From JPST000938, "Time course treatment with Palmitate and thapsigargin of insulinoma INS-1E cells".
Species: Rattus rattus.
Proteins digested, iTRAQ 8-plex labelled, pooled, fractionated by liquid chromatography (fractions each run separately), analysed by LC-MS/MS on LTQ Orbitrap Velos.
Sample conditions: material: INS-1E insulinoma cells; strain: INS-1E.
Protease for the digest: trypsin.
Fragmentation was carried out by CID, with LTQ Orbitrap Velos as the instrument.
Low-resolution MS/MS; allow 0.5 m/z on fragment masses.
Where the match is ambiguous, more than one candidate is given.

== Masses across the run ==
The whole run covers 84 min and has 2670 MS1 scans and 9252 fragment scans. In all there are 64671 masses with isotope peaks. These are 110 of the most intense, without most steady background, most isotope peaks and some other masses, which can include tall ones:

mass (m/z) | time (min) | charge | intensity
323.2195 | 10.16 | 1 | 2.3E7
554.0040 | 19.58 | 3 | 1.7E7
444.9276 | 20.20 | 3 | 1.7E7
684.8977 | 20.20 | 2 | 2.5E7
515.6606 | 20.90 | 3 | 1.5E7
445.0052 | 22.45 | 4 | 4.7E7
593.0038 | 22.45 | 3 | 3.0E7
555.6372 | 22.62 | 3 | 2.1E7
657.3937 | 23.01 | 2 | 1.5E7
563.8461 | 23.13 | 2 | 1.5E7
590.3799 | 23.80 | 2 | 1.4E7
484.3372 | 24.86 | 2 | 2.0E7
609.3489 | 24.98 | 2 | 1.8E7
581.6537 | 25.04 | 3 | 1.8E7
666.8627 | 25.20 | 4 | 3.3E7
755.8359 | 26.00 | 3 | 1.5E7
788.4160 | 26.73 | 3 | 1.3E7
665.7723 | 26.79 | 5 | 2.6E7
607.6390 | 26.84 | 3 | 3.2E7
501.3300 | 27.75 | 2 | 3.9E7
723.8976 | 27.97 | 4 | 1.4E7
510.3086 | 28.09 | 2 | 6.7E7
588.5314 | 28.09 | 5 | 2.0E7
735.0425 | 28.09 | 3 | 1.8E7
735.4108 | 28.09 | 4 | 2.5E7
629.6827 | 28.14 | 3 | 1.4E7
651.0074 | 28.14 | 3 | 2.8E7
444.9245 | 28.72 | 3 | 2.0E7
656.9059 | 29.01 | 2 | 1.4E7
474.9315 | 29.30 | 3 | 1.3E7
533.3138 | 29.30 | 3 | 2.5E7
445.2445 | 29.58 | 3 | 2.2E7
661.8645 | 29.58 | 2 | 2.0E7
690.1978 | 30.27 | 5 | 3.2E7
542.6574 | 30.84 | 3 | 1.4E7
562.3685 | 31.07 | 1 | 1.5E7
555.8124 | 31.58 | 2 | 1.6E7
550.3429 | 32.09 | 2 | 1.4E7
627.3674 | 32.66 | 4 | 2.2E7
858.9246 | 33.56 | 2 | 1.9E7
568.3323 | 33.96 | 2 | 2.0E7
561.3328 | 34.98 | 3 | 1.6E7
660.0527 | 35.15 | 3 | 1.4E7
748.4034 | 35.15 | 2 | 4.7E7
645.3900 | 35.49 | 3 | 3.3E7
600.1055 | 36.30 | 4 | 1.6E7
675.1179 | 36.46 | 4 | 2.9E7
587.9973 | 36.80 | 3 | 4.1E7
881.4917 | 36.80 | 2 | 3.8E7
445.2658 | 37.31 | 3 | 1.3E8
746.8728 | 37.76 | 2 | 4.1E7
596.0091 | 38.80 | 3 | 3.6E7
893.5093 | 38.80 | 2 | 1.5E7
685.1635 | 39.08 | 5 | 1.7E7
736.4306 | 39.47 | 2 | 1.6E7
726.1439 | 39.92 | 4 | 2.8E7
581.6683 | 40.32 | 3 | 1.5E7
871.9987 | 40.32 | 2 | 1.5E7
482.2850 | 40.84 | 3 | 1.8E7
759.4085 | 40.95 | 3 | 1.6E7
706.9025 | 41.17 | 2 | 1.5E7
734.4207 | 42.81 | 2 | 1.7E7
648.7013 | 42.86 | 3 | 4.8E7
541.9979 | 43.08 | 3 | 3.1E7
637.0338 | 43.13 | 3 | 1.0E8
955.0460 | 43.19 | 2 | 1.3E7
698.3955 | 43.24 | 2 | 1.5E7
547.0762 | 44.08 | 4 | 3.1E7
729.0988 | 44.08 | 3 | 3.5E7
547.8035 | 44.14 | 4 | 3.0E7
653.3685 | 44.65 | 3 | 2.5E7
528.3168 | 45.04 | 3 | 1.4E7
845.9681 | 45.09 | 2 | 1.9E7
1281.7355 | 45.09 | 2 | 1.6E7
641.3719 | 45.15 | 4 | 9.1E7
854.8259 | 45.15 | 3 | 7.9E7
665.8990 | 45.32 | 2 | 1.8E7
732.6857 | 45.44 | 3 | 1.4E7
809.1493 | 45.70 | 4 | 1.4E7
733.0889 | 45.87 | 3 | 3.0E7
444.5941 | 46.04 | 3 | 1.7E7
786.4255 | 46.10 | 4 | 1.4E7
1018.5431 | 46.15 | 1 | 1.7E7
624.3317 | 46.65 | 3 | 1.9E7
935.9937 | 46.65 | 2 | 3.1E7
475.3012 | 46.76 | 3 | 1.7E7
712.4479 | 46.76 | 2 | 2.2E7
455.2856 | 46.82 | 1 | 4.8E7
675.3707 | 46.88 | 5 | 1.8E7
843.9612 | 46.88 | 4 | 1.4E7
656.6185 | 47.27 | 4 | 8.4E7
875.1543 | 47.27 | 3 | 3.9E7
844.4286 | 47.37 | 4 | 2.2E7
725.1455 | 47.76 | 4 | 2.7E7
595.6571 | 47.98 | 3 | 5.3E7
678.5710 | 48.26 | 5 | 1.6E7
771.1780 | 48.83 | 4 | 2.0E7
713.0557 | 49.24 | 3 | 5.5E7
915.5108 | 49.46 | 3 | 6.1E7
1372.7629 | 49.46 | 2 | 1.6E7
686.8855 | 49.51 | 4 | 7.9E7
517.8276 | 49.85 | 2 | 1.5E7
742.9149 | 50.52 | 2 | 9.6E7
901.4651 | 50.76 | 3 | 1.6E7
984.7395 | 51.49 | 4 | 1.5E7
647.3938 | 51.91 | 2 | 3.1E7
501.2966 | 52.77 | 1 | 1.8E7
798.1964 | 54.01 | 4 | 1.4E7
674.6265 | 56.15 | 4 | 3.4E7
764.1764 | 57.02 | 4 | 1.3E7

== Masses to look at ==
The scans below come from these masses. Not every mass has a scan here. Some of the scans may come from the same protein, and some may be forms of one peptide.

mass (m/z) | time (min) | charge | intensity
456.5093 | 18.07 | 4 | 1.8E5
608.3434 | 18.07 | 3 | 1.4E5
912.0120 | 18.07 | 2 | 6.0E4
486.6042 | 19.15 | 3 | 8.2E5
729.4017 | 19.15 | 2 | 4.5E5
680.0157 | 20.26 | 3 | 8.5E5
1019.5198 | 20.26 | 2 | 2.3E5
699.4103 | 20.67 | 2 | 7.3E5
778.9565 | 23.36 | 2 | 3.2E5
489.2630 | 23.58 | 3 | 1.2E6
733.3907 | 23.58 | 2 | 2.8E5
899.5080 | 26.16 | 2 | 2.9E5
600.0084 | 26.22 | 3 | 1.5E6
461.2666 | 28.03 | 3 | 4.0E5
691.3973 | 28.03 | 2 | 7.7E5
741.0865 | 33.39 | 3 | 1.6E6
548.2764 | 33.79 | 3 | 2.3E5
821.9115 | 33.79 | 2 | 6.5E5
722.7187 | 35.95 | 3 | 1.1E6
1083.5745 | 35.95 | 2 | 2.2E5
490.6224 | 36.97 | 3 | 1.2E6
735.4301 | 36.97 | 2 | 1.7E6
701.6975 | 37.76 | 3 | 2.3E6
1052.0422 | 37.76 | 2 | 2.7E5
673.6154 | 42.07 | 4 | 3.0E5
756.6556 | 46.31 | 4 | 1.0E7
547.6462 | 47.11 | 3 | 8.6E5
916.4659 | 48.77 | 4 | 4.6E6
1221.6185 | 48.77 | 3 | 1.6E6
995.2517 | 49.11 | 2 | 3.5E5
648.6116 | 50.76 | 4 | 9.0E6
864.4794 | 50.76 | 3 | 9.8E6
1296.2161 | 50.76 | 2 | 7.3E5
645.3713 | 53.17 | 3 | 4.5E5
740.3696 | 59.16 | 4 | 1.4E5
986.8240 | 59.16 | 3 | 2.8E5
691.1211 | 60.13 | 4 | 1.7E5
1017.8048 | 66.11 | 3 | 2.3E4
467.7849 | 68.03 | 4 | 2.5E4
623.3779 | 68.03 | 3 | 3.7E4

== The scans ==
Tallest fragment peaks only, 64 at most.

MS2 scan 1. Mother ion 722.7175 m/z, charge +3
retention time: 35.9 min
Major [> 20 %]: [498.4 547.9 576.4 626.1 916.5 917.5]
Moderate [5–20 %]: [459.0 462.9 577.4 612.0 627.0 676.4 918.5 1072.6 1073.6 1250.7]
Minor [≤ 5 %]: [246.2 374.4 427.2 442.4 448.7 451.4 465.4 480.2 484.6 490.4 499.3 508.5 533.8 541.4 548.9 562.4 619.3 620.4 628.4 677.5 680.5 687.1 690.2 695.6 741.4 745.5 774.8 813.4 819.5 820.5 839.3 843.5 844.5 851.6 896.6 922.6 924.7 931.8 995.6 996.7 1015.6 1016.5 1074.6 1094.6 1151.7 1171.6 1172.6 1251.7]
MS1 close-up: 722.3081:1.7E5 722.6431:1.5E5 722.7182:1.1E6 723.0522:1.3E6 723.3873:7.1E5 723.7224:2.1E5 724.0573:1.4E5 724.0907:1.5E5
Interpretation: [iTRAQ8plex]-HVSPAGAAVGVPLSEDEAR
Certainty: 99%
Protein: Bifunctional purine biosynthesis protein ATIC (Atic, O35567, Rattus norvegicus)
Assigned peaks:
| m/z | ion |
|---|---|
| 246.2 | y2 |
| 442.4 | b1 |
| 459.0 | y8 2+ |
| 462.9 | b7 2+ |
| 490.4 | y4 |
| 498.4 | b8 2+ |
| 508.5 | y9 2+ |
| 541.4 | b2 |
| 547.9 | b9 2+ |
| 576.4 | b10 2+ |
| 619.3 | y5 |
| 620.4 | y5 iso1 |
| 626.1 | b11 2+ |
| 628.4 | b3 |
| 819.5 | y7 |
| 820.5 | y7 iso1 |
| 916.5 | y8 |
| 917.5 | y8 iso1 |
| 924.7 | b7 |
| 995.6 | b8 |
| 1015.6 | y9 |
| 1016.5 | y9 iso1 |
| 1072.6 | y10 |
| 1073.6 | y10 iso1 |
| 1094.6 | b9 |
| 1151.7 | b10 |
| 1171.6 | y11 |
| 1172.6 | y11 iso1 |
| 1250.7 | b11 |
| 1251.7 | b11 iso1 |

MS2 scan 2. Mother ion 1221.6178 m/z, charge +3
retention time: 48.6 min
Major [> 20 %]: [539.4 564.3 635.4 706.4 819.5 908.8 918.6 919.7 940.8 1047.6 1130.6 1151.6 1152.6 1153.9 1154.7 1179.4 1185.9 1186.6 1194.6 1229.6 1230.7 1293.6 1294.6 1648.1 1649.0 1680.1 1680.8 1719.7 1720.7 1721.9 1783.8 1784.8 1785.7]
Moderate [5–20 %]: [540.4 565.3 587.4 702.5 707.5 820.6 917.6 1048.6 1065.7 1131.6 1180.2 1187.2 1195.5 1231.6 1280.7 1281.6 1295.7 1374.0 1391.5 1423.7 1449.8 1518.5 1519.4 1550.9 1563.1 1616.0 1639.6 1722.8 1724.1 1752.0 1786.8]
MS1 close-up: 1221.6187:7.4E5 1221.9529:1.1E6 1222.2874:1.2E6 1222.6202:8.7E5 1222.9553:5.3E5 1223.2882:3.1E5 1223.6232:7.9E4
Interpretation: [iTRAQ8plex]-SGDAAIVEM[Oxidation]VPGK[iTRAQ8plex]PM[Oxidation]C[Carbamidomethyl]VESFSQYPPLGR
Certainty: 99%
Protein: Elongation factor 1-alpha 2 (Eef1a2, P62632, Rattus norvegicus)
Assigned peaks:
| m/z | ion |
|---|---|
| 539.4 | y5 |
| 540.4 | y5 iso1 |
| 564.3 | b3 |
| 565.3 | b3 iso1 |
| 635.4 | b4 |
| 702.5 | y6 |
| 706.4 | b5 |
| 707.5 | b5 iso1 |
| 819.5 | b6 |
| 820.6 | b6 iso1 |
| 917.6 | y8 |
| 918.6 | b7 |
| 919.7 | b7 iso1 |
| 940.8 | b13 2+ |
| 1047.6 | b8 |
| 1048.6 | b8 iso1 |
| 1151.6 | y10 |
| 1152.6 | y10 iso1 |
| 1185.9 | y18 2+ |
| 1194.6 | b9 |
| 1195.5 | b9 iso1 |
| 1280.7 | y11 |
| 1281.6 | y11 iso1 |
| 1293.6 | b10 |
| 1294.6 | b10 iso1 |
| 1374.0 | b20 2+ |
| 1563.1 | b23 2+ |
| 1783.8 | y15 |

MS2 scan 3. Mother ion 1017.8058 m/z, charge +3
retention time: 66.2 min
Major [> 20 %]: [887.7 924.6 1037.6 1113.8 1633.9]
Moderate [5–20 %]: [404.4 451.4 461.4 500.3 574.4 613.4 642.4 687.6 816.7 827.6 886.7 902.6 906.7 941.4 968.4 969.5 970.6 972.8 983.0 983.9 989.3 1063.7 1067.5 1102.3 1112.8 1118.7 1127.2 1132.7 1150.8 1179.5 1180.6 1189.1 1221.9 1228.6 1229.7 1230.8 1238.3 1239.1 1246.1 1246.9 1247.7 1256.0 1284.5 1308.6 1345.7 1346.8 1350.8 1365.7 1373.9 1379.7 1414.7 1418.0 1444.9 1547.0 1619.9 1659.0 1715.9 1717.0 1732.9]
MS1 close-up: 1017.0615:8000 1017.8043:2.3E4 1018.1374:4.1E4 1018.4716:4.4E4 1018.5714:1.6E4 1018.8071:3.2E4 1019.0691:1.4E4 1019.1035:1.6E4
Interpretation: [iTRAQ8plex]-HC[Carbamidomethyl]RTEGGFSGIQDVYSSNPNHDNR
Certainty: 30%
Protein: alpha-1,2-Mannosidase (Man1c1, A0A8I5ZVG8, Rattus norvegicus), if the peptide is right
Assigned peaks:
| m/z | ion |
|---|---|
| 404.4 | y3 |
| 574.4 | a2 |
| 924.6 | b14 2+ |
| 970.6 | b5-H2O |
| 1150.8 | b18 2+ |
| 1256.0 | b20 2+ |
| 1284.5 | y11-H2O |
| 1308.6 | a9 |
| 1365.7 | a10 |
| 1715.9 | y15 |
| 1717.0 | y15 iso1 |

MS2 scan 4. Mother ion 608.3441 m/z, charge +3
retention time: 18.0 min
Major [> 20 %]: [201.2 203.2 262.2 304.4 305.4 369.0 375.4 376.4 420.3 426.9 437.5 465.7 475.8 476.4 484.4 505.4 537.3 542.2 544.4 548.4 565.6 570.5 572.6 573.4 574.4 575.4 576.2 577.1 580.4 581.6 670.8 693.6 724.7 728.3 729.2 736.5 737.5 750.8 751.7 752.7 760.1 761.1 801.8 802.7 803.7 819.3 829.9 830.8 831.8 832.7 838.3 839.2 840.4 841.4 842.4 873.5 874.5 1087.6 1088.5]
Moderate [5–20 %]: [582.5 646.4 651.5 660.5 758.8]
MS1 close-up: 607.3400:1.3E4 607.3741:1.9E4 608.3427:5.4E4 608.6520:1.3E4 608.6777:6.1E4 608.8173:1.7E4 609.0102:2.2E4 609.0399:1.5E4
Interpretation: [iTRAQ8plex]-AERPDVDEK[iTRAQ8plex]R
Certainty: 98%
Protein: Cytoplasmic dynein 1 heavy chain 1 (Dync1h1, P38650, Rattus norvegicus)
Assigned peaks:
| m/z | ion |
|---|---|
| 304.4 | y2 2+ |
| 369.0 | y3 2+ |
| 376.4 | b1 |
| 437.5 | b5 2+ |
| 475.8 | y5 2+ |
| 505.4 | b2 |
| 544.4 | b7 2+ |
| 724.7 | y9 2+ |
| 736.5 | y3 |
| 737.5 | y3 iso1 |
| 873.5 | b5 |
| 874.5 | b5 iso1 |
| 1087.6 | b7 |
| 1088.5 | b7 iso1 |

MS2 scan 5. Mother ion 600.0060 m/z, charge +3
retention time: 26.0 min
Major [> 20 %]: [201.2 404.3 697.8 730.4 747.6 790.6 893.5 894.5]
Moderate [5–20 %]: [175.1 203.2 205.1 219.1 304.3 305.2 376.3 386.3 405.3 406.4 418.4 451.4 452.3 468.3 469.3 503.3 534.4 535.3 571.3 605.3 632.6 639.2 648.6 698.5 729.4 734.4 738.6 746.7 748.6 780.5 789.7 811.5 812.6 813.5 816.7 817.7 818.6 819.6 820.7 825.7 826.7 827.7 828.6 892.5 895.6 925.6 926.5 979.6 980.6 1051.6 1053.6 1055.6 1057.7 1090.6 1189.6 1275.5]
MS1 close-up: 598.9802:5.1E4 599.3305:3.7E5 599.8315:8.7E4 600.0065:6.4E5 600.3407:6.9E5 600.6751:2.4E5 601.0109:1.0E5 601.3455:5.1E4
Interpretation: [iTRAQ8plex]-VVEK[iTRAQ8plex]EAETER
Certainty: 99%
Protein: Erlin-2 (Erlin2, B5DEH2, Rattus norvegicus)
Assigned peaks:
| m/z | ion |
|---|---|
| 175.1 | y1 |
| 304.3 | y2 |
| 376.3 | a1 |
| 404.3 | b1 |
| 503.3 | b2 |
| 534.4 | y4 |
| 605.3 | y5 |
| 632.6 | b3 |
| 648.6 | y8 2+ |
| 697.8 | b7 2+ or y9 2+ |
| 734.4 | y6 |
| 747.6 | b8 2+ |
| 812.6 | b9 2+ |

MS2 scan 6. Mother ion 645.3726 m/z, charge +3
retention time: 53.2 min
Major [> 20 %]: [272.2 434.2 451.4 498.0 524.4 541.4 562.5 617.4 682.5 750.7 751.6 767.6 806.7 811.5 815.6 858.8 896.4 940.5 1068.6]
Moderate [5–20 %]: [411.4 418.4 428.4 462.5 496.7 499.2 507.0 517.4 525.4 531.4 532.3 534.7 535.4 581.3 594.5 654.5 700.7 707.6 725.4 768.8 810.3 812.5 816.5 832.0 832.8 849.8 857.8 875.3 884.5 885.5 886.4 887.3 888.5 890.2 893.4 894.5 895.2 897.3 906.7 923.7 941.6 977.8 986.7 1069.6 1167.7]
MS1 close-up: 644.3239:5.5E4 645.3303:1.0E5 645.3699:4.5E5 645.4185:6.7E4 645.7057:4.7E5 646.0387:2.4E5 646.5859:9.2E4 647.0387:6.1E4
Interpretation: [iTRAQ8plex]-ETFEEAGVLLLRPR
Certainty: 99%
Protein: Acyl-coenzyme A diphosphatase NUDT19 (Nudt19, Q6AYD9, Rattus norvegicus)
Assigned peaks:
| m/z | ion |
|---|---|
| 272.2 | y2 |
| 428.4 | y3 |
| 434.2 | y7 2+ or b1 |
| 462.5 | y8 2+ |
| 498.0 | y9 2+ |
| 517.4 | b2-H2O |
| 524.4 | y4-NH3 |
| 525.4 | y4-NH3 iso1 |
| 535.4 | b2 |
| 541.4 | y4 |
| 562.5 | y10 2+ |
| 654.5 | y5 |
| 682.5 | b3 |
| 700.7 | y12 2+ |
| 750.7 | y13 2+ |
| 767.6 | y6 |
| 768.8 | y6 iso1 |
| 811.5 | b4 |
| 812.5 | b4 iso1 |
| 832.0 | b12 2+ |
| 906.7 | y8-NH3 |
| 923.7 | y8 |
| 940.5 | b5 |
| 941.6 | b5 iso1 |
| 1068.6 | b7 |
| 1069.6 | b7 iso1 |
| 1167.7 | b8 |

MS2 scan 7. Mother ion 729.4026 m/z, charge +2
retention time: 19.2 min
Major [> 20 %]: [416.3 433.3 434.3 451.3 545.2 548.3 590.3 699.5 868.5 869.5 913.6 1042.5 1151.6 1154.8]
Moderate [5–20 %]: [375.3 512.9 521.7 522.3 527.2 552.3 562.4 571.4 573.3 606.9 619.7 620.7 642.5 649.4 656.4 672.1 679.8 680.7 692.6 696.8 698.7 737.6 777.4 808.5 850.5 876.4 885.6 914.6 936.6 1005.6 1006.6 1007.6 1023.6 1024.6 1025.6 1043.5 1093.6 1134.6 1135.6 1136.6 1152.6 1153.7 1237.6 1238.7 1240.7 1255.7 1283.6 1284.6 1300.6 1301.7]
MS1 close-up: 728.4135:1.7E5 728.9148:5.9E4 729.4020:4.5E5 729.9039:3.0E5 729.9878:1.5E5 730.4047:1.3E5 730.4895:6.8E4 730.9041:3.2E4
Interpretation: [iTRAQ8plex]-ERPPEEVAAR
Certainty: 99%
Protein: MICOS complex subunit MIC60 (Immt, A0A8I6A9C1, Rattus norvegicus)
Assigned peaks:
| m/z | ion |
|---|---|
| 416.3 | y4 |
| 434.3 | b1 |
| 512.9 | y9 2+ or b6-H2O 2+ |
| 545.2 | y5 |
| 562.4 | a2 |
| 573.3 | b2-NH3 |
| 590.3 | b2 |
| 656.4 | y6-H2O |
| 850.5 | y8-H2O |
| 868.5 | y8 |
| 869.5 | y8 iso1 |
| 885.6 | a5 |
| 913.6 | b5 |
| 914.6 | b5 iso1 |
| 1024.6 | y9 |
| 1025.6 | y9 iso1 |
| 1042.5 | b6 |
| 1043.5 | b6 iso1 |
| 1283.6 | b9 |
| 1284.6 | b9 iso1 |

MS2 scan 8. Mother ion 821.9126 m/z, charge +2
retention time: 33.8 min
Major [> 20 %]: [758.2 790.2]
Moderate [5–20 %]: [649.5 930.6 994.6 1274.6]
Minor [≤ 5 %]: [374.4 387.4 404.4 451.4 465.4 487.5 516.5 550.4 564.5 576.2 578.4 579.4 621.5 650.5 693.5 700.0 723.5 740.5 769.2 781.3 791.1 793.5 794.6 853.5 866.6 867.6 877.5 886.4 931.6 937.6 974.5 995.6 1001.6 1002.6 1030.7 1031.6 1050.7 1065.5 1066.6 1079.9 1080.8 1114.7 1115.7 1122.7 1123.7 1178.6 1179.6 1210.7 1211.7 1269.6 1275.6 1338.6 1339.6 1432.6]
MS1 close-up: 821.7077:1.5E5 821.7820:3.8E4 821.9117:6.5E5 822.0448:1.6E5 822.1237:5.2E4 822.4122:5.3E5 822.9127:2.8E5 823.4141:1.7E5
Interpretation: [iTRAQ8plex]-C[Carbamidomethyl]LAPM[Oxidation]M[Oxidation]SEVIR
Certainty: 90%
Protein: Trifunctional enzyme subunit alpha, mitochondrial (Hadha, Q64428, Rattus norvegicus)
Assigned peaks:
| m/z | ion |
|---|---|
| 465.4 | b1 |
| 578.4 | b2 |
| 579.4 | b2 iso1 |
| 649.5 | b3 |
| 650.5 | b3 iso1 |
| 994.6 | y8 |
| 995.6 | y8 iso1 |
| 1065.5 | y9 |
| 1066.6 | y9 iso1 |
| 1338.6 | b9-NH3 |
| 1339.6 | b9-NH3 iso1 |

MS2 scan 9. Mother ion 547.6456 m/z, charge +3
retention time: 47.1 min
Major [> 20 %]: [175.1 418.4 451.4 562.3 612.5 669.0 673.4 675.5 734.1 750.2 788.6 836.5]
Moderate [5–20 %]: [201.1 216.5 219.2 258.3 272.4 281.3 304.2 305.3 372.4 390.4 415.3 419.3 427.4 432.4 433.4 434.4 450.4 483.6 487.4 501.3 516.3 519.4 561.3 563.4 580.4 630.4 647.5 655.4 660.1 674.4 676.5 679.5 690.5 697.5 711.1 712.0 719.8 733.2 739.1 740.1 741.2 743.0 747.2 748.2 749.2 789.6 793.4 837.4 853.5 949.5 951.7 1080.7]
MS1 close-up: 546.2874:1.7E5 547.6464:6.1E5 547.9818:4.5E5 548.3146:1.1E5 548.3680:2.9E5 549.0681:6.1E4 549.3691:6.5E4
Interpretation: [Acetyl]-HHTVLSHLLSVSIR
Certainty: 35%
Lower-ranked matches: [iTRAQ8plex]-QELQDDK[iTRAQ8plex]R with an M+1 precursor, probability 15%
The evidence is split between these peptides.
Protein: Transmembrane and coiled-coil domain family 3 (Tmcc3, A0A0G2K8Y7, Rattus norvegicus), if the peptide is right
Assigned peaks for the leading candidate:
| m/z | ion |
|---|---|
| 175.1 | y1 |
| 281.3 | y5 2+ |
| 418.4 | b3 |
| 419.3 | b3 iso1 |
| 561.3 | y5 |
| 612.5 | y11 2+ |
| 630.4 | b5 |
| 734.1 | b13 2+ |
| 836.5 | b7-H2O |
| 837.4 | b7-H2O iso1 |
| 949.5 | b8-H2O |
| 1080.7 | b9 |

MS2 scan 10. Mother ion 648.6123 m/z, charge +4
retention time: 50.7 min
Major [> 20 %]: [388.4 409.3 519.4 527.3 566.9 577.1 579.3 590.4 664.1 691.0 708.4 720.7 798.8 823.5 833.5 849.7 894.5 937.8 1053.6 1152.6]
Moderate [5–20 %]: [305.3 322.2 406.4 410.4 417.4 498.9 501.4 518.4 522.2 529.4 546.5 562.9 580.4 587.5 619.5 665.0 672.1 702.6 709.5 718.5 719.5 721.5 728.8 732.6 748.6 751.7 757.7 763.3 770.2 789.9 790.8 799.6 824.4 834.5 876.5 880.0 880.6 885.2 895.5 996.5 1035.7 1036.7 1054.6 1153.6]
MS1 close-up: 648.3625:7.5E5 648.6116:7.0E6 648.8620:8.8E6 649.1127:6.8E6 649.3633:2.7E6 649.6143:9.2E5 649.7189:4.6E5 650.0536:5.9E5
Interpretation: [iTRAQ8plex]-TIAQDYGVLK[iTRAQ8plex]ADEGISFR
Certainty: 99%
Protein: Peroxiredoxin-1 (Prdx1, Q63716, Rattus norvegicus)
Assigned peaks:
| m/z | ion |
|---|---|
| 322.2 | y2 |
| 406.4 | b1 |
| 409.3 | y3 |
| 410.4 | y3 iso1 |
| 417.4 | b5 2+ |
| 501.4 | b2-H2O |
| 519.4 | b2 |
| 522.2 | y4 |
| 577.1 | b8 2+ |
| 579.3 | y5 |
| 580.4 | y5 iso1 |
| 590.4 | b3 |
| 664.1 | y9 2+ |
| 708.4 | y6 |
| 709.5 | y6 iso1 |
| 718.5 | b4 |
| 720.7 | y10 2+ |
| 770.2 | y11 2+ |
| 798.8 | y12 2+ |
| 823.5 | y7 |
| 824.4 | y7 iso1 |
| 833.5 | b5 |
| 834.5 | b5 iso1 |
| 849.7 | b10 2+ |
| 880.0 | y13 2+ |
| 885.2 | b11 2+ |
| 894.5 | y8 |
| 895.5 | y8 iso1 |
| 937.8 | y14 2+ |
| 996.5 | b6 |
| 1035.7 | b14 2+ or b7-H2O |
| 1053.6 | b7 |
| 1054.6 | b7 iso1 |
| 1152.6 | b8 |
| 1153.6 | b8 iso1 |

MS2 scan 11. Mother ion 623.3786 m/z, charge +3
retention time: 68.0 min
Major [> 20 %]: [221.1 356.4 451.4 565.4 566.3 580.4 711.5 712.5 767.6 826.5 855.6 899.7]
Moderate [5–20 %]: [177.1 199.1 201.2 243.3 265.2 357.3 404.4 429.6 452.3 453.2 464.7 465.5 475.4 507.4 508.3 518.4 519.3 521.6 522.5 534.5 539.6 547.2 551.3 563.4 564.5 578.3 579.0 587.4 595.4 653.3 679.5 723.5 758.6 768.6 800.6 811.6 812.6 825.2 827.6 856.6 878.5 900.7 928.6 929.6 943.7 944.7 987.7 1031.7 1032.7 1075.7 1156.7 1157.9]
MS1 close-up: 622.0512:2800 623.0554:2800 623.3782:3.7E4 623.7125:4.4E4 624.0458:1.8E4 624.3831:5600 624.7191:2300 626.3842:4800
Interpretation: [iTRAQ8plex]-K[iTRAQ8plex]AMFAM[Oxidation]LK[iTRAQ8plex]
Certainty: 95%
Protein: Visual pigment-like receptor peropsin (Rrh, A0A1W2Q6H2, Rattus norvegicus)
Assigned peaks:
| m/z | ion |
|---|---|
| 356.4 | y3 2+ |
| 451.4 | y1 |
| 452.3 | y1 iso1 |
| 564.5 | y2 |
| 711.5 | y3 |
| 712.5 | y3 iso1 |
| 1157.9 | b5 |

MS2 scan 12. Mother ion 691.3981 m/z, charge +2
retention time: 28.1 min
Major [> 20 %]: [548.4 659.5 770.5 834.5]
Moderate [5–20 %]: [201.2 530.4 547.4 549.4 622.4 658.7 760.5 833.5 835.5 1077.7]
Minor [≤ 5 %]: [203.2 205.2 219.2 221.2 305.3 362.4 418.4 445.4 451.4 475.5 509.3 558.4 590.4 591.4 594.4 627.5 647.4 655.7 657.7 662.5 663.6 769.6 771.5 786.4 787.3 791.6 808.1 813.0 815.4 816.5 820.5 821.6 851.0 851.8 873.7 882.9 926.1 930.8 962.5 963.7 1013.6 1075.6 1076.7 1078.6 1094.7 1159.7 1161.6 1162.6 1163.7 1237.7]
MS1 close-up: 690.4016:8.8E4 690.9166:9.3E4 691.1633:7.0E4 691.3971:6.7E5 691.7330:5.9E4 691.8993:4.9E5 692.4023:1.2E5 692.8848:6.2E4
Interpretation: [iTRAQ8plex]-GM[Oxidation]LPDPK[iTRAQ8plex]
Certainty: 99%
Protein: ADP/ATP translocase 2 (Slc25a5, Q09073, Rattus norvegicus) (or a close relative)
Assigned peaks:
| m/z | ion |
|---|---|
| 362.4 | b1 |
| 451.4 | y1 |
| 509.3 | b2 |
| 530.4 | y2-H2O |
| 548.4 | y2 |
| 549.4 | y2 iso1 |
| 594.4 | a3 |
| 622.4 | b3 |
| 663.6 | y3 |
| 760.5 | y4 |
| 834.5 | b5 |
| 835.5 | b5 iso1 |

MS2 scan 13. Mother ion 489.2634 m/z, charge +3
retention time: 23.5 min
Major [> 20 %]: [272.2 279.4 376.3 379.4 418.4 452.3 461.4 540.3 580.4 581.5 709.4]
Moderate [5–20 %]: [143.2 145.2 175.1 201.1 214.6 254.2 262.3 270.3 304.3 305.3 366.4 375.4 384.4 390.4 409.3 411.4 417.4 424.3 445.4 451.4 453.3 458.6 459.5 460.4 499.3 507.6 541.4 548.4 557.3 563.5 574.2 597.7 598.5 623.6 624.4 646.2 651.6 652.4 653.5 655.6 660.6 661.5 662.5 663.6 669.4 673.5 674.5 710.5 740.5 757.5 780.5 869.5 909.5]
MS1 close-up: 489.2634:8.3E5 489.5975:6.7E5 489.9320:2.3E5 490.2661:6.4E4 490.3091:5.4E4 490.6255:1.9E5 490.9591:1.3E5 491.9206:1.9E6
Interpretation: [iTRAQ8plex]-FQEAEERPR
Certainty: 99%
Protein: Heat shock protein 105 kDa (Hsph1, Q66HA8, Rattus norvegicus)
Assigned peaks:
| m/z | ion |
|---|---|
| 175.1 | y1 |
| 254.2 | y2-H2O |
| 270.3 | y4-H2O 2+ |
| 272.2 | y2 |
| 279.4 | y4 2+ |
| 379.4 | y6 2+ |
| 424.3 | a1 |
| 452.3 | b1 |
| 453.3 | b1 iso1 |
| 540.3 | y4-NH3 |
| 541.4 | y4-NH3 iso1 |
| 557.3 | y4 |
| 580.4 | b2 |
| 669.4 | y5-NH3 |
| 709.4 | b3 |
| 710.5 | b3 iso1 |
| 757.5 | y6 |
| 780.5 | b4 |
| 869.5 | y7-NH3 |
| 909.5 | b5 |

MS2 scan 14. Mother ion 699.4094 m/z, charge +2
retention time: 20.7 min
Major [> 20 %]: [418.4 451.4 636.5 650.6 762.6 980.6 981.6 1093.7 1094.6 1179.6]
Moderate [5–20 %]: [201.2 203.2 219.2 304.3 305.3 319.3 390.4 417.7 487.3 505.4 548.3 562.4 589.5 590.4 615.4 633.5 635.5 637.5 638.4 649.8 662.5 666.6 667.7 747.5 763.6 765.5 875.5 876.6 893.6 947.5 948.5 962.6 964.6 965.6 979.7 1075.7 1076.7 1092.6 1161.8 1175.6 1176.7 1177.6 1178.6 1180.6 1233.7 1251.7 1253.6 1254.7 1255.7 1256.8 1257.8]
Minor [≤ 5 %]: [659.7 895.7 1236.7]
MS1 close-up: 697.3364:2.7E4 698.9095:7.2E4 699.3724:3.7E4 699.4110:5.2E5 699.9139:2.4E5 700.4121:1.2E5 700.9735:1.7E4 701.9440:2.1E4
Interpretation: [iTRAQ8plex]-ISQEGQK[iTRAQ8plex]
Certainty: 99%
Protein: Trifunctional enzyme subunit alpha, mitochondrial (Hadha, Q64428, Rattus norvegicus)
Assigned peaks:
| m/z | ion |
|---|---|
| 390.4 | a1 |
| 418.4 | b1 |
| 451.4 | y1 |
| 487.3 | b2-H2O |
| 505.4 | b2 |
| 562.4 | y2-NH3 |
| 615.4 | b3-H2O |
| 633.5 | b3 |
| 636.5 | y3 |
| 637.5 | y3 iso1 |
| 747.5 | y4-H2O |
| 762.6 | b4 |
| 763.6 | b4 iso1 |
| 765.5 | y4 |
| 875.5 | y5-H2O |
| 876.6 | y5-NH3 |
| 893.6 | y5 |
| 947.5 | b6 |
| 948.5 | b6 iso1 |
| 962.6 | y6-H2O |
| 980.6 | y6 |
| 981.6 | y6 iso1 |

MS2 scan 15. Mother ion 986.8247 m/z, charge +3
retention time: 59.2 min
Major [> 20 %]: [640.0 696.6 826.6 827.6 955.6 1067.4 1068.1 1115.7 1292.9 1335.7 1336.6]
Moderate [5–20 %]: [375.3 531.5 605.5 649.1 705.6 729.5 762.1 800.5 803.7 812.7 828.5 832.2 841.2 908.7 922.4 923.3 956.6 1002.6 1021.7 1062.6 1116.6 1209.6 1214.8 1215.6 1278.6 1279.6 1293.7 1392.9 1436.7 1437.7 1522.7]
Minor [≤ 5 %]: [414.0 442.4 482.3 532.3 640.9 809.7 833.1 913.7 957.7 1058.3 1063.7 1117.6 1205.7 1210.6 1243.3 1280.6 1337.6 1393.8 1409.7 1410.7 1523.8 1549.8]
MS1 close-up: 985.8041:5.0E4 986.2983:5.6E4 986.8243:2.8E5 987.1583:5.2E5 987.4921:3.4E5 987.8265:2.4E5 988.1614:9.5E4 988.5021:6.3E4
Interpretation: [iTRAQ8plex]-HGGEDYVFSLLTGYC[Carbamidomethyl]EPPTGVSLR
Certainty: 99%
Protein: Cytochrome c-1 (Cyc1, D3ZFQ8, Rattus norvegicus)
Assigned peaks:
| m/z | ion |
|---|---|
| 375.3 | y3 |
| 414.0 | y8 2+ |
| 442.4 | b1 |
| 531.5 | y5 |
| 532.3 | y5 iso1 |
| 605.5 | b8 2+ |
| 640.0 | y11 2+ or b9-H2O 2+ |
| 649.1 | b9 2+ |
| 696.6 | b10-H2O 2+ |
| 705.6 | b10 2+ |
| 729.5 | y7 |
| 762.1 | b11 2+ |
| 800.5 | b5 |
| 803.7 | b12-H2O 2+ |
| 812.7 | b12 2+ |
| 826.6 | y8 |
| 827.6 | y8 iso1 |
| 832.2 | y15 2+ or b13-H2O 2+ |
| 841.2 | b13 2+ |
| 913.7 | b14-H2O 2+ |
| 922.4 | b14 2+ |
| 955.6 | y9 |
| 956.6 | y9 iso1 |
| 1002.6 | b15 2+ |
| 1058.3 | b16-H2O 2+ |
| 1062.6 | b7 |
| 1063.7 | b7 iso1 |
| 1067.4 | b16 2+ |
| 1115.7 | y10 |
| 1116.6 | y10 iso1 |
| 1205.7 | b19-H2O 2+ |
| 1209.6 | b8 |
| 1210.6 | b8 iso1 |
| 1214.8 | b19 2+ |
| 1243.3 | b20 2+ |
| 1278.6 | y11 |
| 1279.6 | y11 iso1 |
| 1292.9 | b21 2+ |
| 1335.7 | y12 |
| 1336.6 | y12 iso1 |
| 1392.9 | b23 2+ |
| 1409.7 | b10 |
| 1410.7 | b10 iso1 |
| 1436.7 | y13 |
| 1437.7 | y13 iso1 |
| 1522.7 | b11 |
| 1523.8 | b11 iso1 |
| 1549.8 | y14 |

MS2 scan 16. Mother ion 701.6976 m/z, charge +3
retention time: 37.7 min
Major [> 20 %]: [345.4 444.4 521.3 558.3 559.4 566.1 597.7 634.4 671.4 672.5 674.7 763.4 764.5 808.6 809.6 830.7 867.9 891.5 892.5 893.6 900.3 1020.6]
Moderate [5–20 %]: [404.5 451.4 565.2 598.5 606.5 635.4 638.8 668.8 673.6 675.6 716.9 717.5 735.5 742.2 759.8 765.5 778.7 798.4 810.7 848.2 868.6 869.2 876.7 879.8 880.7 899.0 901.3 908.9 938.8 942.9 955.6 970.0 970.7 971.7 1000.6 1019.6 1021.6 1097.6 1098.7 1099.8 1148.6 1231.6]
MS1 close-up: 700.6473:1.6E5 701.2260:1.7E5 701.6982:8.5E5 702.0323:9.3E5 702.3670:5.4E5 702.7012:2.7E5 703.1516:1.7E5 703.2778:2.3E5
Interpretation: [iTRAQ8plex]-SELEEQQM[Oxidation]HLNVGLR
Certainty: 99%
Protein: Cytoplasmic dynein 1 heavy chain 1 (Dync1h1, P38650, Rattus norvegicus)
Assigned peaks:
| m/z | ion |
|---|---|
| 345.4 | y3 |
| 444.4 | y4 |
| 521.3 | b2 |
| 558.3 | y5 |
| 559.4 | y5 iso1 |
| 606.5 | a3 or y10 2+ |
| 634.4 | b3 |
| 635.4 | b3 iso1 |
| 716.9 | b9 2+ |
| 735.5 | y12 2+ |
| 763.4 | b4 |
| 764.5 | b4 iso1 |
| 808.6 | y7 |
| 809.6 | y7 iso1 |
| 830.7 | b11 2+ |
| 892.5 | b5 |
| 893.6 | b5 iso1 |
| 908.9 | b13 2+ |
| 955.6 | y8 |
| 1020.6 | b6 |
| 1021.6 | b6 iso1 |
| 1148.6 | b7 |

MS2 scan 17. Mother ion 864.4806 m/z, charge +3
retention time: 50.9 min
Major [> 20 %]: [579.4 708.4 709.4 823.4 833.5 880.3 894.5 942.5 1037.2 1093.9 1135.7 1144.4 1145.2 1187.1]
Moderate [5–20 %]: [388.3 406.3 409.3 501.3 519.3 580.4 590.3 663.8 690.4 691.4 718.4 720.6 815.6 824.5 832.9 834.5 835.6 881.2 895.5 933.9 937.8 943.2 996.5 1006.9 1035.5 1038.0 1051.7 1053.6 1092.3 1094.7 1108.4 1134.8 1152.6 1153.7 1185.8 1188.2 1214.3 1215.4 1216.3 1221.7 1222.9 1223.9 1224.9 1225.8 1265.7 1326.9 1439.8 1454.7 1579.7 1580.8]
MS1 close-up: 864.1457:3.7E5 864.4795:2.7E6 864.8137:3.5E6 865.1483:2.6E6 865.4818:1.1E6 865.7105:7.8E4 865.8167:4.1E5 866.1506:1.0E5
Same neutral mass as scan 10, in a different charge state and at about the same time. Recurring here: that scan's y5, y6, y7, y8, y9 2+, y10 2+, y13 2+ and y14 2+.
Interpretation: [iTRAQ8plex]-TIAQDYGVLK[iTRAQ8plex]ADEGISFR
Certainty: 99%
Protein: Peroxiredoxin-1 (Prdx1, Q63716, Rattus norvegicus)
Assigned peaks:
| m/z | ion |
|---|---|
| 406.3 | b1 |
| 409.3 | y3 |
| 501.3 | b2-H2O |
| 519.3 | b2 |
| 579.4 | y5 |
| 580.4 | y5 iso1 |
| 590.3 | b3 |
| 663.8 | y9 2+ |
| 690.4 | y6-H2O |
| 708.4 | y6 |
| 709.4 | y6 iso1 |
| 718.4 | b4 |
| 720.6 | y10 2+ |
| 815.6 | b5-H2O |
| 823.4 | y7 |
| 824.5 | y7 iso1 |
| 833.5 | b5 |
| 834.5 | b5 iso1 |
| 880.3 | y13 2+ |
| 894.5 | y8 |
| 895.5 | y8 iso1 |
| 937.8 | y14 2+ |
| 942.5 | b12 2+ |
| 996.5 | b6 |
| 1037.2 | y16 2+ |
| 1053.6 | b7 |
| 1092.3 | b15 2+ |
| 1093.9 | y17 2+ |
| 1135.7 | b16 2+ or b8-NH3 |
| 1152.6 | b8 |
| 1153.7 | b8 iso1 |
| 1265.7 | b9 |
| 1326.9 | y9 |
| 1439.8 | y10 |

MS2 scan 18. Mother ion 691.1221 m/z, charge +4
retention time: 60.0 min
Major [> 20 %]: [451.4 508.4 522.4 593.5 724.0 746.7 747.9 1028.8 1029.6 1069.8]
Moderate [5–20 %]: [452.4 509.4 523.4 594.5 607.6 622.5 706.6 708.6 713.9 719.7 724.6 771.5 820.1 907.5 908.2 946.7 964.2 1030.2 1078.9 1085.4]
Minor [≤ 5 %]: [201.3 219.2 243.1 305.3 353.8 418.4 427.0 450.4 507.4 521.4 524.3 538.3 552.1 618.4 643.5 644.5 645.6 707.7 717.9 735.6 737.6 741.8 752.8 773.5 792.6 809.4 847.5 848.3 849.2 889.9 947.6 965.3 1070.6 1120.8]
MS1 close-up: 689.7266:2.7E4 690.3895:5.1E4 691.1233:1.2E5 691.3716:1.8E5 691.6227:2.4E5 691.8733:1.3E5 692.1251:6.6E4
Interpretation: [iTRAQ8plex]-LLSYASYC[Carbamidomethyl]IEHGDLELAAK[iTRAQ8plex]
Certainty: 99%
Protein: MICOS complex subunit MIC60 (Immt, A0A8I6A9C1, Rattus norvegicus)
Assigned peaks:
| m/z | ion |
|---|---|
| 451.4 | y1 |
| 452.4 | y1 iso1 |
| 522.4 | y2 |
| 523.4 | y2 iso1 |
| 593.5 | y3 |
| 594.5 | y3 iso1 |
| 618.4 | b3 |
| 706.6 | y4 |
| 707.7 | y4 iso1 |
| 907.5 | b13 2+ |
| 946.7 | y14-H2O 2+ |
| 964.2 | b14 2+ |
| 1028.8 | b15 2+ |
| 1085.4 | b16 2+ |

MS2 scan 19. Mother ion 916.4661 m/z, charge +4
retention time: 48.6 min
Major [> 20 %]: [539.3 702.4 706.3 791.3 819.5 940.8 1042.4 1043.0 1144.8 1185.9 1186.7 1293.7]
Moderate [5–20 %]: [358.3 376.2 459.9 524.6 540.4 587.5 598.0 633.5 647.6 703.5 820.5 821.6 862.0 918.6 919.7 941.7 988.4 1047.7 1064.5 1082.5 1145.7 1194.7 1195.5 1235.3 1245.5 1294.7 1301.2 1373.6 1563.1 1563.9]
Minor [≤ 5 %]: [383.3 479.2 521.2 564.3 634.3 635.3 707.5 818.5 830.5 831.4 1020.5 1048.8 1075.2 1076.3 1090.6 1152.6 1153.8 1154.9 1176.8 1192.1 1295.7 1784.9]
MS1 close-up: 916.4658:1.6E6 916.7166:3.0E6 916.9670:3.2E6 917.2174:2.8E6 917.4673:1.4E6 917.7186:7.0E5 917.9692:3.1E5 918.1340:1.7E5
Same neutral mass as scan 2, at another charge and at about the same time. Recurring here: that scan's b8, b9, b10, b13 2+, b23 2+, y5, y6 and y18 2+.
Interpretation: [iTRAQ8plex]-SGDAAIVEM[Oxidation]VPGK[iTRAQ8plex]PM[Oxidation]C[Carbamidomethyl]VESFSQYPPLGR
Certainty: 99%
Protein: Elongation factor 1-alpha 2 (Eef1a2, P62632, Rattus norvegicus)
Assigned peaks:
| m/z | ion |
|---|---|
| 539.3 | y5 |
| 540.4 | y5 iso1 |
| 564.3 | b3 |
| 598.0 | b9 2+ |
| 635.3 | b4 |
| 647.6 | b10 2+ |
| 702.4 | y6 |
| 703.5 | y6 iso1 |
| 706.3 | b5 |
| 707.5 | b5 iso1 |
| 819.5 | b6 |
| 820.5 | b6 iso1 |
| 830.5 | y7 |
| 918.6 | b7 |
| 919.7 | b7 iso1 |
| 940.8 | b13 2+ |
| 1047.7 | b8 |
| 1048.8 | b8 iso1 |
| 1064.5 | y9 |
| 1185.9 | y18 2+ |
| 1192.1 | b17 2+ |
| 1194.7 | b9 |
| 1195.5 | b9 iso1 |
| 1235.3 | y19 2+ |
| 1293.7 | b10 |
| 1294.7 | b10 iso1 |
| 1563.1 | b23 2+ |

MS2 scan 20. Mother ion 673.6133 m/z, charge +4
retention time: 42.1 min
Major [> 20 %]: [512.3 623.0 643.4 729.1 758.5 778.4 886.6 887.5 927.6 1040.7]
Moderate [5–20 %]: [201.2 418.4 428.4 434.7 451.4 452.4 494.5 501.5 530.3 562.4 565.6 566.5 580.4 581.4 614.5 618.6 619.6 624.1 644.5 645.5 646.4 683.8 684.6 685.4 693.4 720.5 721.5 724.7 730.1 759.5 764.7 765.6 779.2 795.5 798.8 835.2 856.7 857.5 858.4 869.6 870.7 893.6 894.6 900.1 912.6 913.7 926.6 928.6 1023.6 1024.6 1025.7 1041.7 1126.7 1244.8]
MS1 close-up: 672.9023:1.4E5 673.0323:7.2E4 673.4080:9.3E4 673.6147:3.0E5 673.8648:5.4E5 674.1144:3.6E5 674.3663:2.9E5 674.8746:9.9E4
Interpretation: [iTRAQ8plex]-ARLELNENPDVLHQDIQQVR
Certainty: 99%
Protein: Clavesin-1 (Clvs1, A6JFQ6, Rattus norvegicus)
Assigned peaks:
| m/z | ion |
|---|---|
| 501.5 | b6 2+ |
| 512.3 | y4-H2O or y8 2+ |
| 530.3 | y4 |
| 618.6 | y10 2+ |
| 623.0 | b8 2+ |
| 643.4 | y5 |
| 644.5 | y5 iso1 |
| 645.5 | b3 |
| 646.4 | b3 iso1 |
| 724.7 | y12 2+ |
| 729.1 | b10 2+ |
| 758.5 | y6 |
| 759.5 | y6 iso1 |
| 778.4 | b11 2+ |
| 835.2 | b12 2+ |
| 869.6 | b5-H2O |
| 886.6 | y7 |
| 1023.6 | y8 |
| 1024.6 | y8 iso1 |
| 1244.8 | b8 |

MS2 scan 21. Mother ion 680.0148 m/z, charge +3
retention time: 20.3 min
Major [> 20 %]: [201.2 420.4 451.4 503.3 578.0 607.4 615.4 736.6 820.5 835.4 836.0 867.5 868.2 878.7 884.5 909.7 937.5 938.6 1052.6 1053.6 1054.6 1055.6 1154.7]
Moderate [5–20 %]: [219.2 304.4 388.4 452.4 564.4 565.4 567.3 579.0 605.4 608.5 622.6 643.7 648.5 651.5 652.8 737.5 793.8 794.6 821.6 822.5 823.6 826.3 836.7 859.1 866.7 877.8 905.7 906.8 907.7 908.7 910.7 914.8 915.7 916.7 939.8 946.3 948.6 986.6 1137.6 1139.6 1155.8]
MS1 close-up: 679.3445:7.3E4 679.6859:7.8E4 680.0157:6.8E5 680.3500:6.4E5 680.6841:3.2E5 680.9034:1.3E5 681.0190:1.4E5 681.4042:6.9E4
Interpretation: [iTRAQ8plex]-M[Oxidation]DSTEPAYSEK[iTRAQ8plex]R
Certainty: 99%
Protein: Elongation factor 1-alpha 2 (Eef1a2, P62632, Rattus norvegicus)
Assigned peaks:
| m/z | ion |
|---|---|
| 304.4 | y2 2+ |
| 567.3 | b2 |
| 578.0 | y7 2+ |
| 607.4 | y2 |
| 736.6 | y10 2+ or y3 |
| 823.6 | y4 |
| 884.5 | b5 |
| 986.6 | y5 |
| 1052.6 | b7 |
| 1137.6 | y7-NH3 |
| 1154.7 | y7 |
| 1155.8 | y7 iso1 |

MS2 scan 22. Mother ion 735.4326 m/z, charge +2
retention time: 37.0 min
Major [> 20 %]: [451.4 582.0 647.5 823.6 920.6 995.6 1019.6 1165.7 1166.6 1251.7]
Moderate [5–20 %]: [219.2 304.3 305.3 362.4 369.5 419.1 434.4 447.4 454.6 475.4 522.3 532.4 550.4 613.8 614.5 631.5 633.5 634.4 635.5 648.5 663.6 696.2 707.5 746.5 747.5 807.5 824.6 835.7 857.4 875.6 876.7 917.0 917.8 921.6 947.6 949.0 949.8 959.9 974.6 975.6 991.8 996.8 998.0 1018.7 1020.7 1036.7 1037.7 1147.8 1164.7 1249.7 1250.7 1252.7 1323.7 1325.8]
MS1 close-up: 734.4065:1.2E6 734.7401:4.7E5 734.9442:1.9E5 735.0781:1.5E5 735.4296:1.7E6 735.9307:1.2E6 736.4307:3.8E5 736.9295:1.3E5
Interpretation: [iTRAQ8plex]-GLGDC[Carbamidomethyl]LVK[iTRAQ8plex]
Certainty: 99%
Protein: ADP/ATP translocase 2 (Slc25a5, Q09073, Rattus norvegicus)
Assigned peaks:
| m/z | ion |
|---|---|
| 362.4 | b1 |
| 434.4 | y1-NH3 |
| 447.4 | a2 |
| 451.4 | y1 |
| 475.4 | b2 |
| 532.4 | b3 |
| 550.4 | y2 |
| 647.5 | b4 |
| 648.5 | b4 iso1 |
| 663.6 | y3 |
| 807.5 | b5 |
| 823.6 | y4 |
| 824.6 | y4 iso1 |
| 920.6 | b6 |
| 995.6 | y6 |
| 996.8 | y6 iso1 |
| 1019.6 | b7 |
| 1020.7 | b7 iso1 |

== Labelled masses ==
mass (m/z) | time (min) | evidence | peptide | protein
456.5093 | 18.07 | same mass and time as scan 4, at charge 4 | [iTRAQ8plex]-AERPDVDEK[iTRAQ8plex]R | Dync1h1
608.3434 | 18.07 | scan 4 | [iTRAQ8plex]-AERPDVDEK[iTRAQ8plex]R | Dync1h1
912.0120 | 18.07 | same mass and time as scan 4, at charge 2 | [iTRAQ8plex]-AERPDVDEK[iTRAQ8plex]R | Dync1h1
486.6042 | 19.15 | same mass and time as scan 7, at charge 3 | [iTRAQ8plex]-ERPPEEVAAR | Immt
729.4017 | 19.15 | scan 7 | [iTRAQ8plex]-ERPPEEVAAR | Immt
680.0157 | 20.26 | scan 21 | [iTRAQ8plex]-M[Oxidation]DSTEPAYSEK[iTRAQ8plex]R | Eef1a2
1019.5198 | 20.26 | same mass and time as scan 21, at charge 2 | [iTRAQ8plex]-M[Oxidation]DSTEPAYSEK[iTRAQ8plex]R | Eef1a2
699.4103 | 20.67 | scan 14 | [iTRAQ8plex]-ISQEGQK[iTRAQ8plex] | Hadha
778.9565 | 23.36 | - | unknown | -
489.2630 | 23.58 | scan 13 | [iTRAQ8plex]-FQEAEERPR | Hsph1
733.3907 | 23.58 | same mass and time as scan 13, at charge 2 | [iTRAQ8plex]-FQEAEERPR | Hsph1
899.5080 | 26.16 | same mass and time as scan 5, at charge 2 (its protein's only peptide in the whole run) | [iTRAQ8plex]-VVEK[iTRAQ8plex]EAETER | Erlin2 (rests on one peptide)
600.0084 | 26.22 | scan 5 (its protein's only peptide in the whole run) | [iTRAQ8plex]-VVEK[iTRAQ8plex]EAETER | Erlin2 (rests on one peptide)
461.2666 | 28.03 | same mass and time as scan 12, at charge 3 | [iTRAQ8plex]-GM[Oxidation]LPDPK[iTRAQ8plex] | Slc25a5 (or a close relative)
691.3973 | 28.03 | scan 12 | [iTRAQ8plex]-GM[Oxidation]LPDPK[iTRAQ8plex] | Slc25a5 (or a close relative)
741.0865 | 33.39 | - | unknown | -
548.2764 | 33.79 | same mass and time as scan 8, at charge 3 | [iTRAQ8plex]-C[Carbamidomethyl]LAPM[Oxidation]M[Oxidation]SEVIR | Hadha
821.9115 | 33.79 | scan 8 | [iTRAQ8plex]-C[Carbamidomethyl]LAPM[Oxidation]M[Oxidation]SEVIR | Hadha
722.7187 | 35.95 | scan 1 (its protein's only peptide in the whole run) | [iTRAQ8plex]-HVSPAGAAVGVPLSEDEAR | Atic (rests on one peptide)
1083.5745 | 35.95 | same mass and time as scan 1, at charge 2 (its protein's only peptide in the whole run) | [iTRAQ8plex]-HVSPAGAAVGVPLSEDEAR | Atic (rests on one peptide)
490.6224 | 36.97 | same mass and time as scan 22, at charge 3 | [iTRAQ8plex]-GLGDC[Carbamidomethyl]LVK[iTRAQ8plex] | Slc25a5
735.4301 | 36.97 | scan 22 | [iTRAQ8plex]-GLGDC[Carbamidomethyl]LVK[iTRAQ8plex] | Slc25a5
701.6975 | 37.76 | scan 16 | [iTRAQ8plex]-SELEEQQM[Oxidation]HLNVGLR | Dync1h1
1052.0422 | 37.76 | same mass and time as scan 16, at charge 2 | [iTRAQ8plex]-SELEEQQM[Oxidation]HLNVGLR | Dync1h1
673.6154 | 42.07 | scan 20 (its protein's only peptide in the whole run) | [iTRAQ8plex]-ARLELNENPDVLHQDIQQVR | Clvs1 (rests on one peptide)
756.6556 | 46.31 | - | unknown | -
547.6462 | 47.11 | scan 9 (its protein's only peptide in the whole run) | [Acetyl]-HHTVLSHLLSVSIR (only a guess) | Tmcc3, if the peptide is right (rests on one peptide)
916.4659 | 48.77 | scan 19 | [iTRAQ8plex]-SGDAAIVEM[Oxidation]VPGK[iTRAQ8plex]PM[Oxidation]C[Carbamidomethyl]VESFSQYPPLGR | Eef1a2
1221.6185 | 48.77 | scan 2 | [iTRAQ8plex]-SGDAAIVEM[Oxidation]VPGK[iTRAQ8plex]PM[Oxidation]C[Carbamidomethyl]VESFSQYPPLGR | Eef1a2
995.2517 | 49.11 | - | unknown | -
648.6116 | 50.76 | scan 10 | [iTRAQ8plex]-TIAQDYGVLK[iTRAQ8plex]ADEGISFR | Prdx1
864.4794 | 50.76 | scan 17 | [iTRAQ8plex]-TIAQDYGVLK[iTRAQ8plex]ADEGISFR | Prdx1
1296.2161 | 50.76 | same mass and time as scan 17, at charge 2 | [iTRAQ8plex]-TIAQDYGVLK[iTRAQ8plex]ADEGISFR | Prdx1
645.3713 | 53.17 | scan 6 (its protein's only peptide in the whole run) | [iTRAQ8plex]-ETFEEAGVLLLRPR | Nudt19 (rests on one peptide)
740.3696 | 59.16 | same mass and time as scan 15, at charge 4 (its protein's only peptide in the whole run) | [iTRAQ8plex]-HGGEDYVFSLLTGYC[Carbamidomethyl]EPPTGVSLR | Cyc1 (rests on one peptide)
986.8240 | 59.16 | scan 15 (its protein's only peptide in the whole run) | [iTRAQ8plex]-HGGEDYVFSLLTGYC[Carbamidomethyl]EPPTGVSLR | Cyc1 (rests on one peptide)
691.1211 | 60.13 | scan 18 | [iTRAQ8plex]-LLSYASYC[Carbamidomethyl]IEHGDLELAAK[iTRAQ8plex] | Immt
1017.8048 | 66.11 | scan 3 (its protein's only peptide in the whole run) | [iTRAQ8plex]-HC[Carbamidomethyl]RTEGGFSGIQDVYSSNPNHDNR (only a guess) | Man1c1, if the peptide is right (rests on one peptide)
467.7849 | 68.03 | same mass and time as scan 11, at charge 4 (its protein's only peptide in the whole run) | [iTRAQ8plex]-K[iTRAQ8plex]AMFAM[Oxidation]LK[iTRAQ8plex] | Rrh (rests on one peptide)
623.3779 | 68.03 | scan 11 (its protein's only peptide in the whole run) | [iTRAQ8plex]-K[iTRAQ8plex]AMFAM[Oxidation]LK[iTRAQ8plex] | Rrh (rests on one peptide)

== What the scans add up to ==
- Scans 2, 19 and 21: 2 peptides of Elongation factor 1-alpha 2 (Eef1a2, P62632, Rattus norvegicus). These scans cover residues 155-166 and 396-423 of its 463 residues.
- Scans 4 and 16: 2 peptides of Cytoplasmic dynein 1 heavy chain 1 (Dync1h1, P38650, Rattus norvegicus). These scans cover residues 3190-3204 and 3717-3726 of its 4644 residues.
- Scans 7 and 18: 2 peptides of MICOS complex subunit MIC60 (Immt, A0A8I6A9C1, Rattus norvegicus). These scans cover residues 180-189 and 691-709 of its 793 residues.
- Scans 8 and 14: 2 peptides of Trifunctional enzyme subunit alpha, mitochondrial (Hadha, Q64428, Rattus norvegicus). These scans cover residues 119-125 and 550-560 of its 763 residues.
- Scans 12 and 22: 2 peptides of ADP/ATP translocase 2 (Slc25a5, Q09073, Rattus norvegicus). These scans cover residues 156-163 and 200-206 of its 298 residues. 1 of the peptides could also come from a close relative.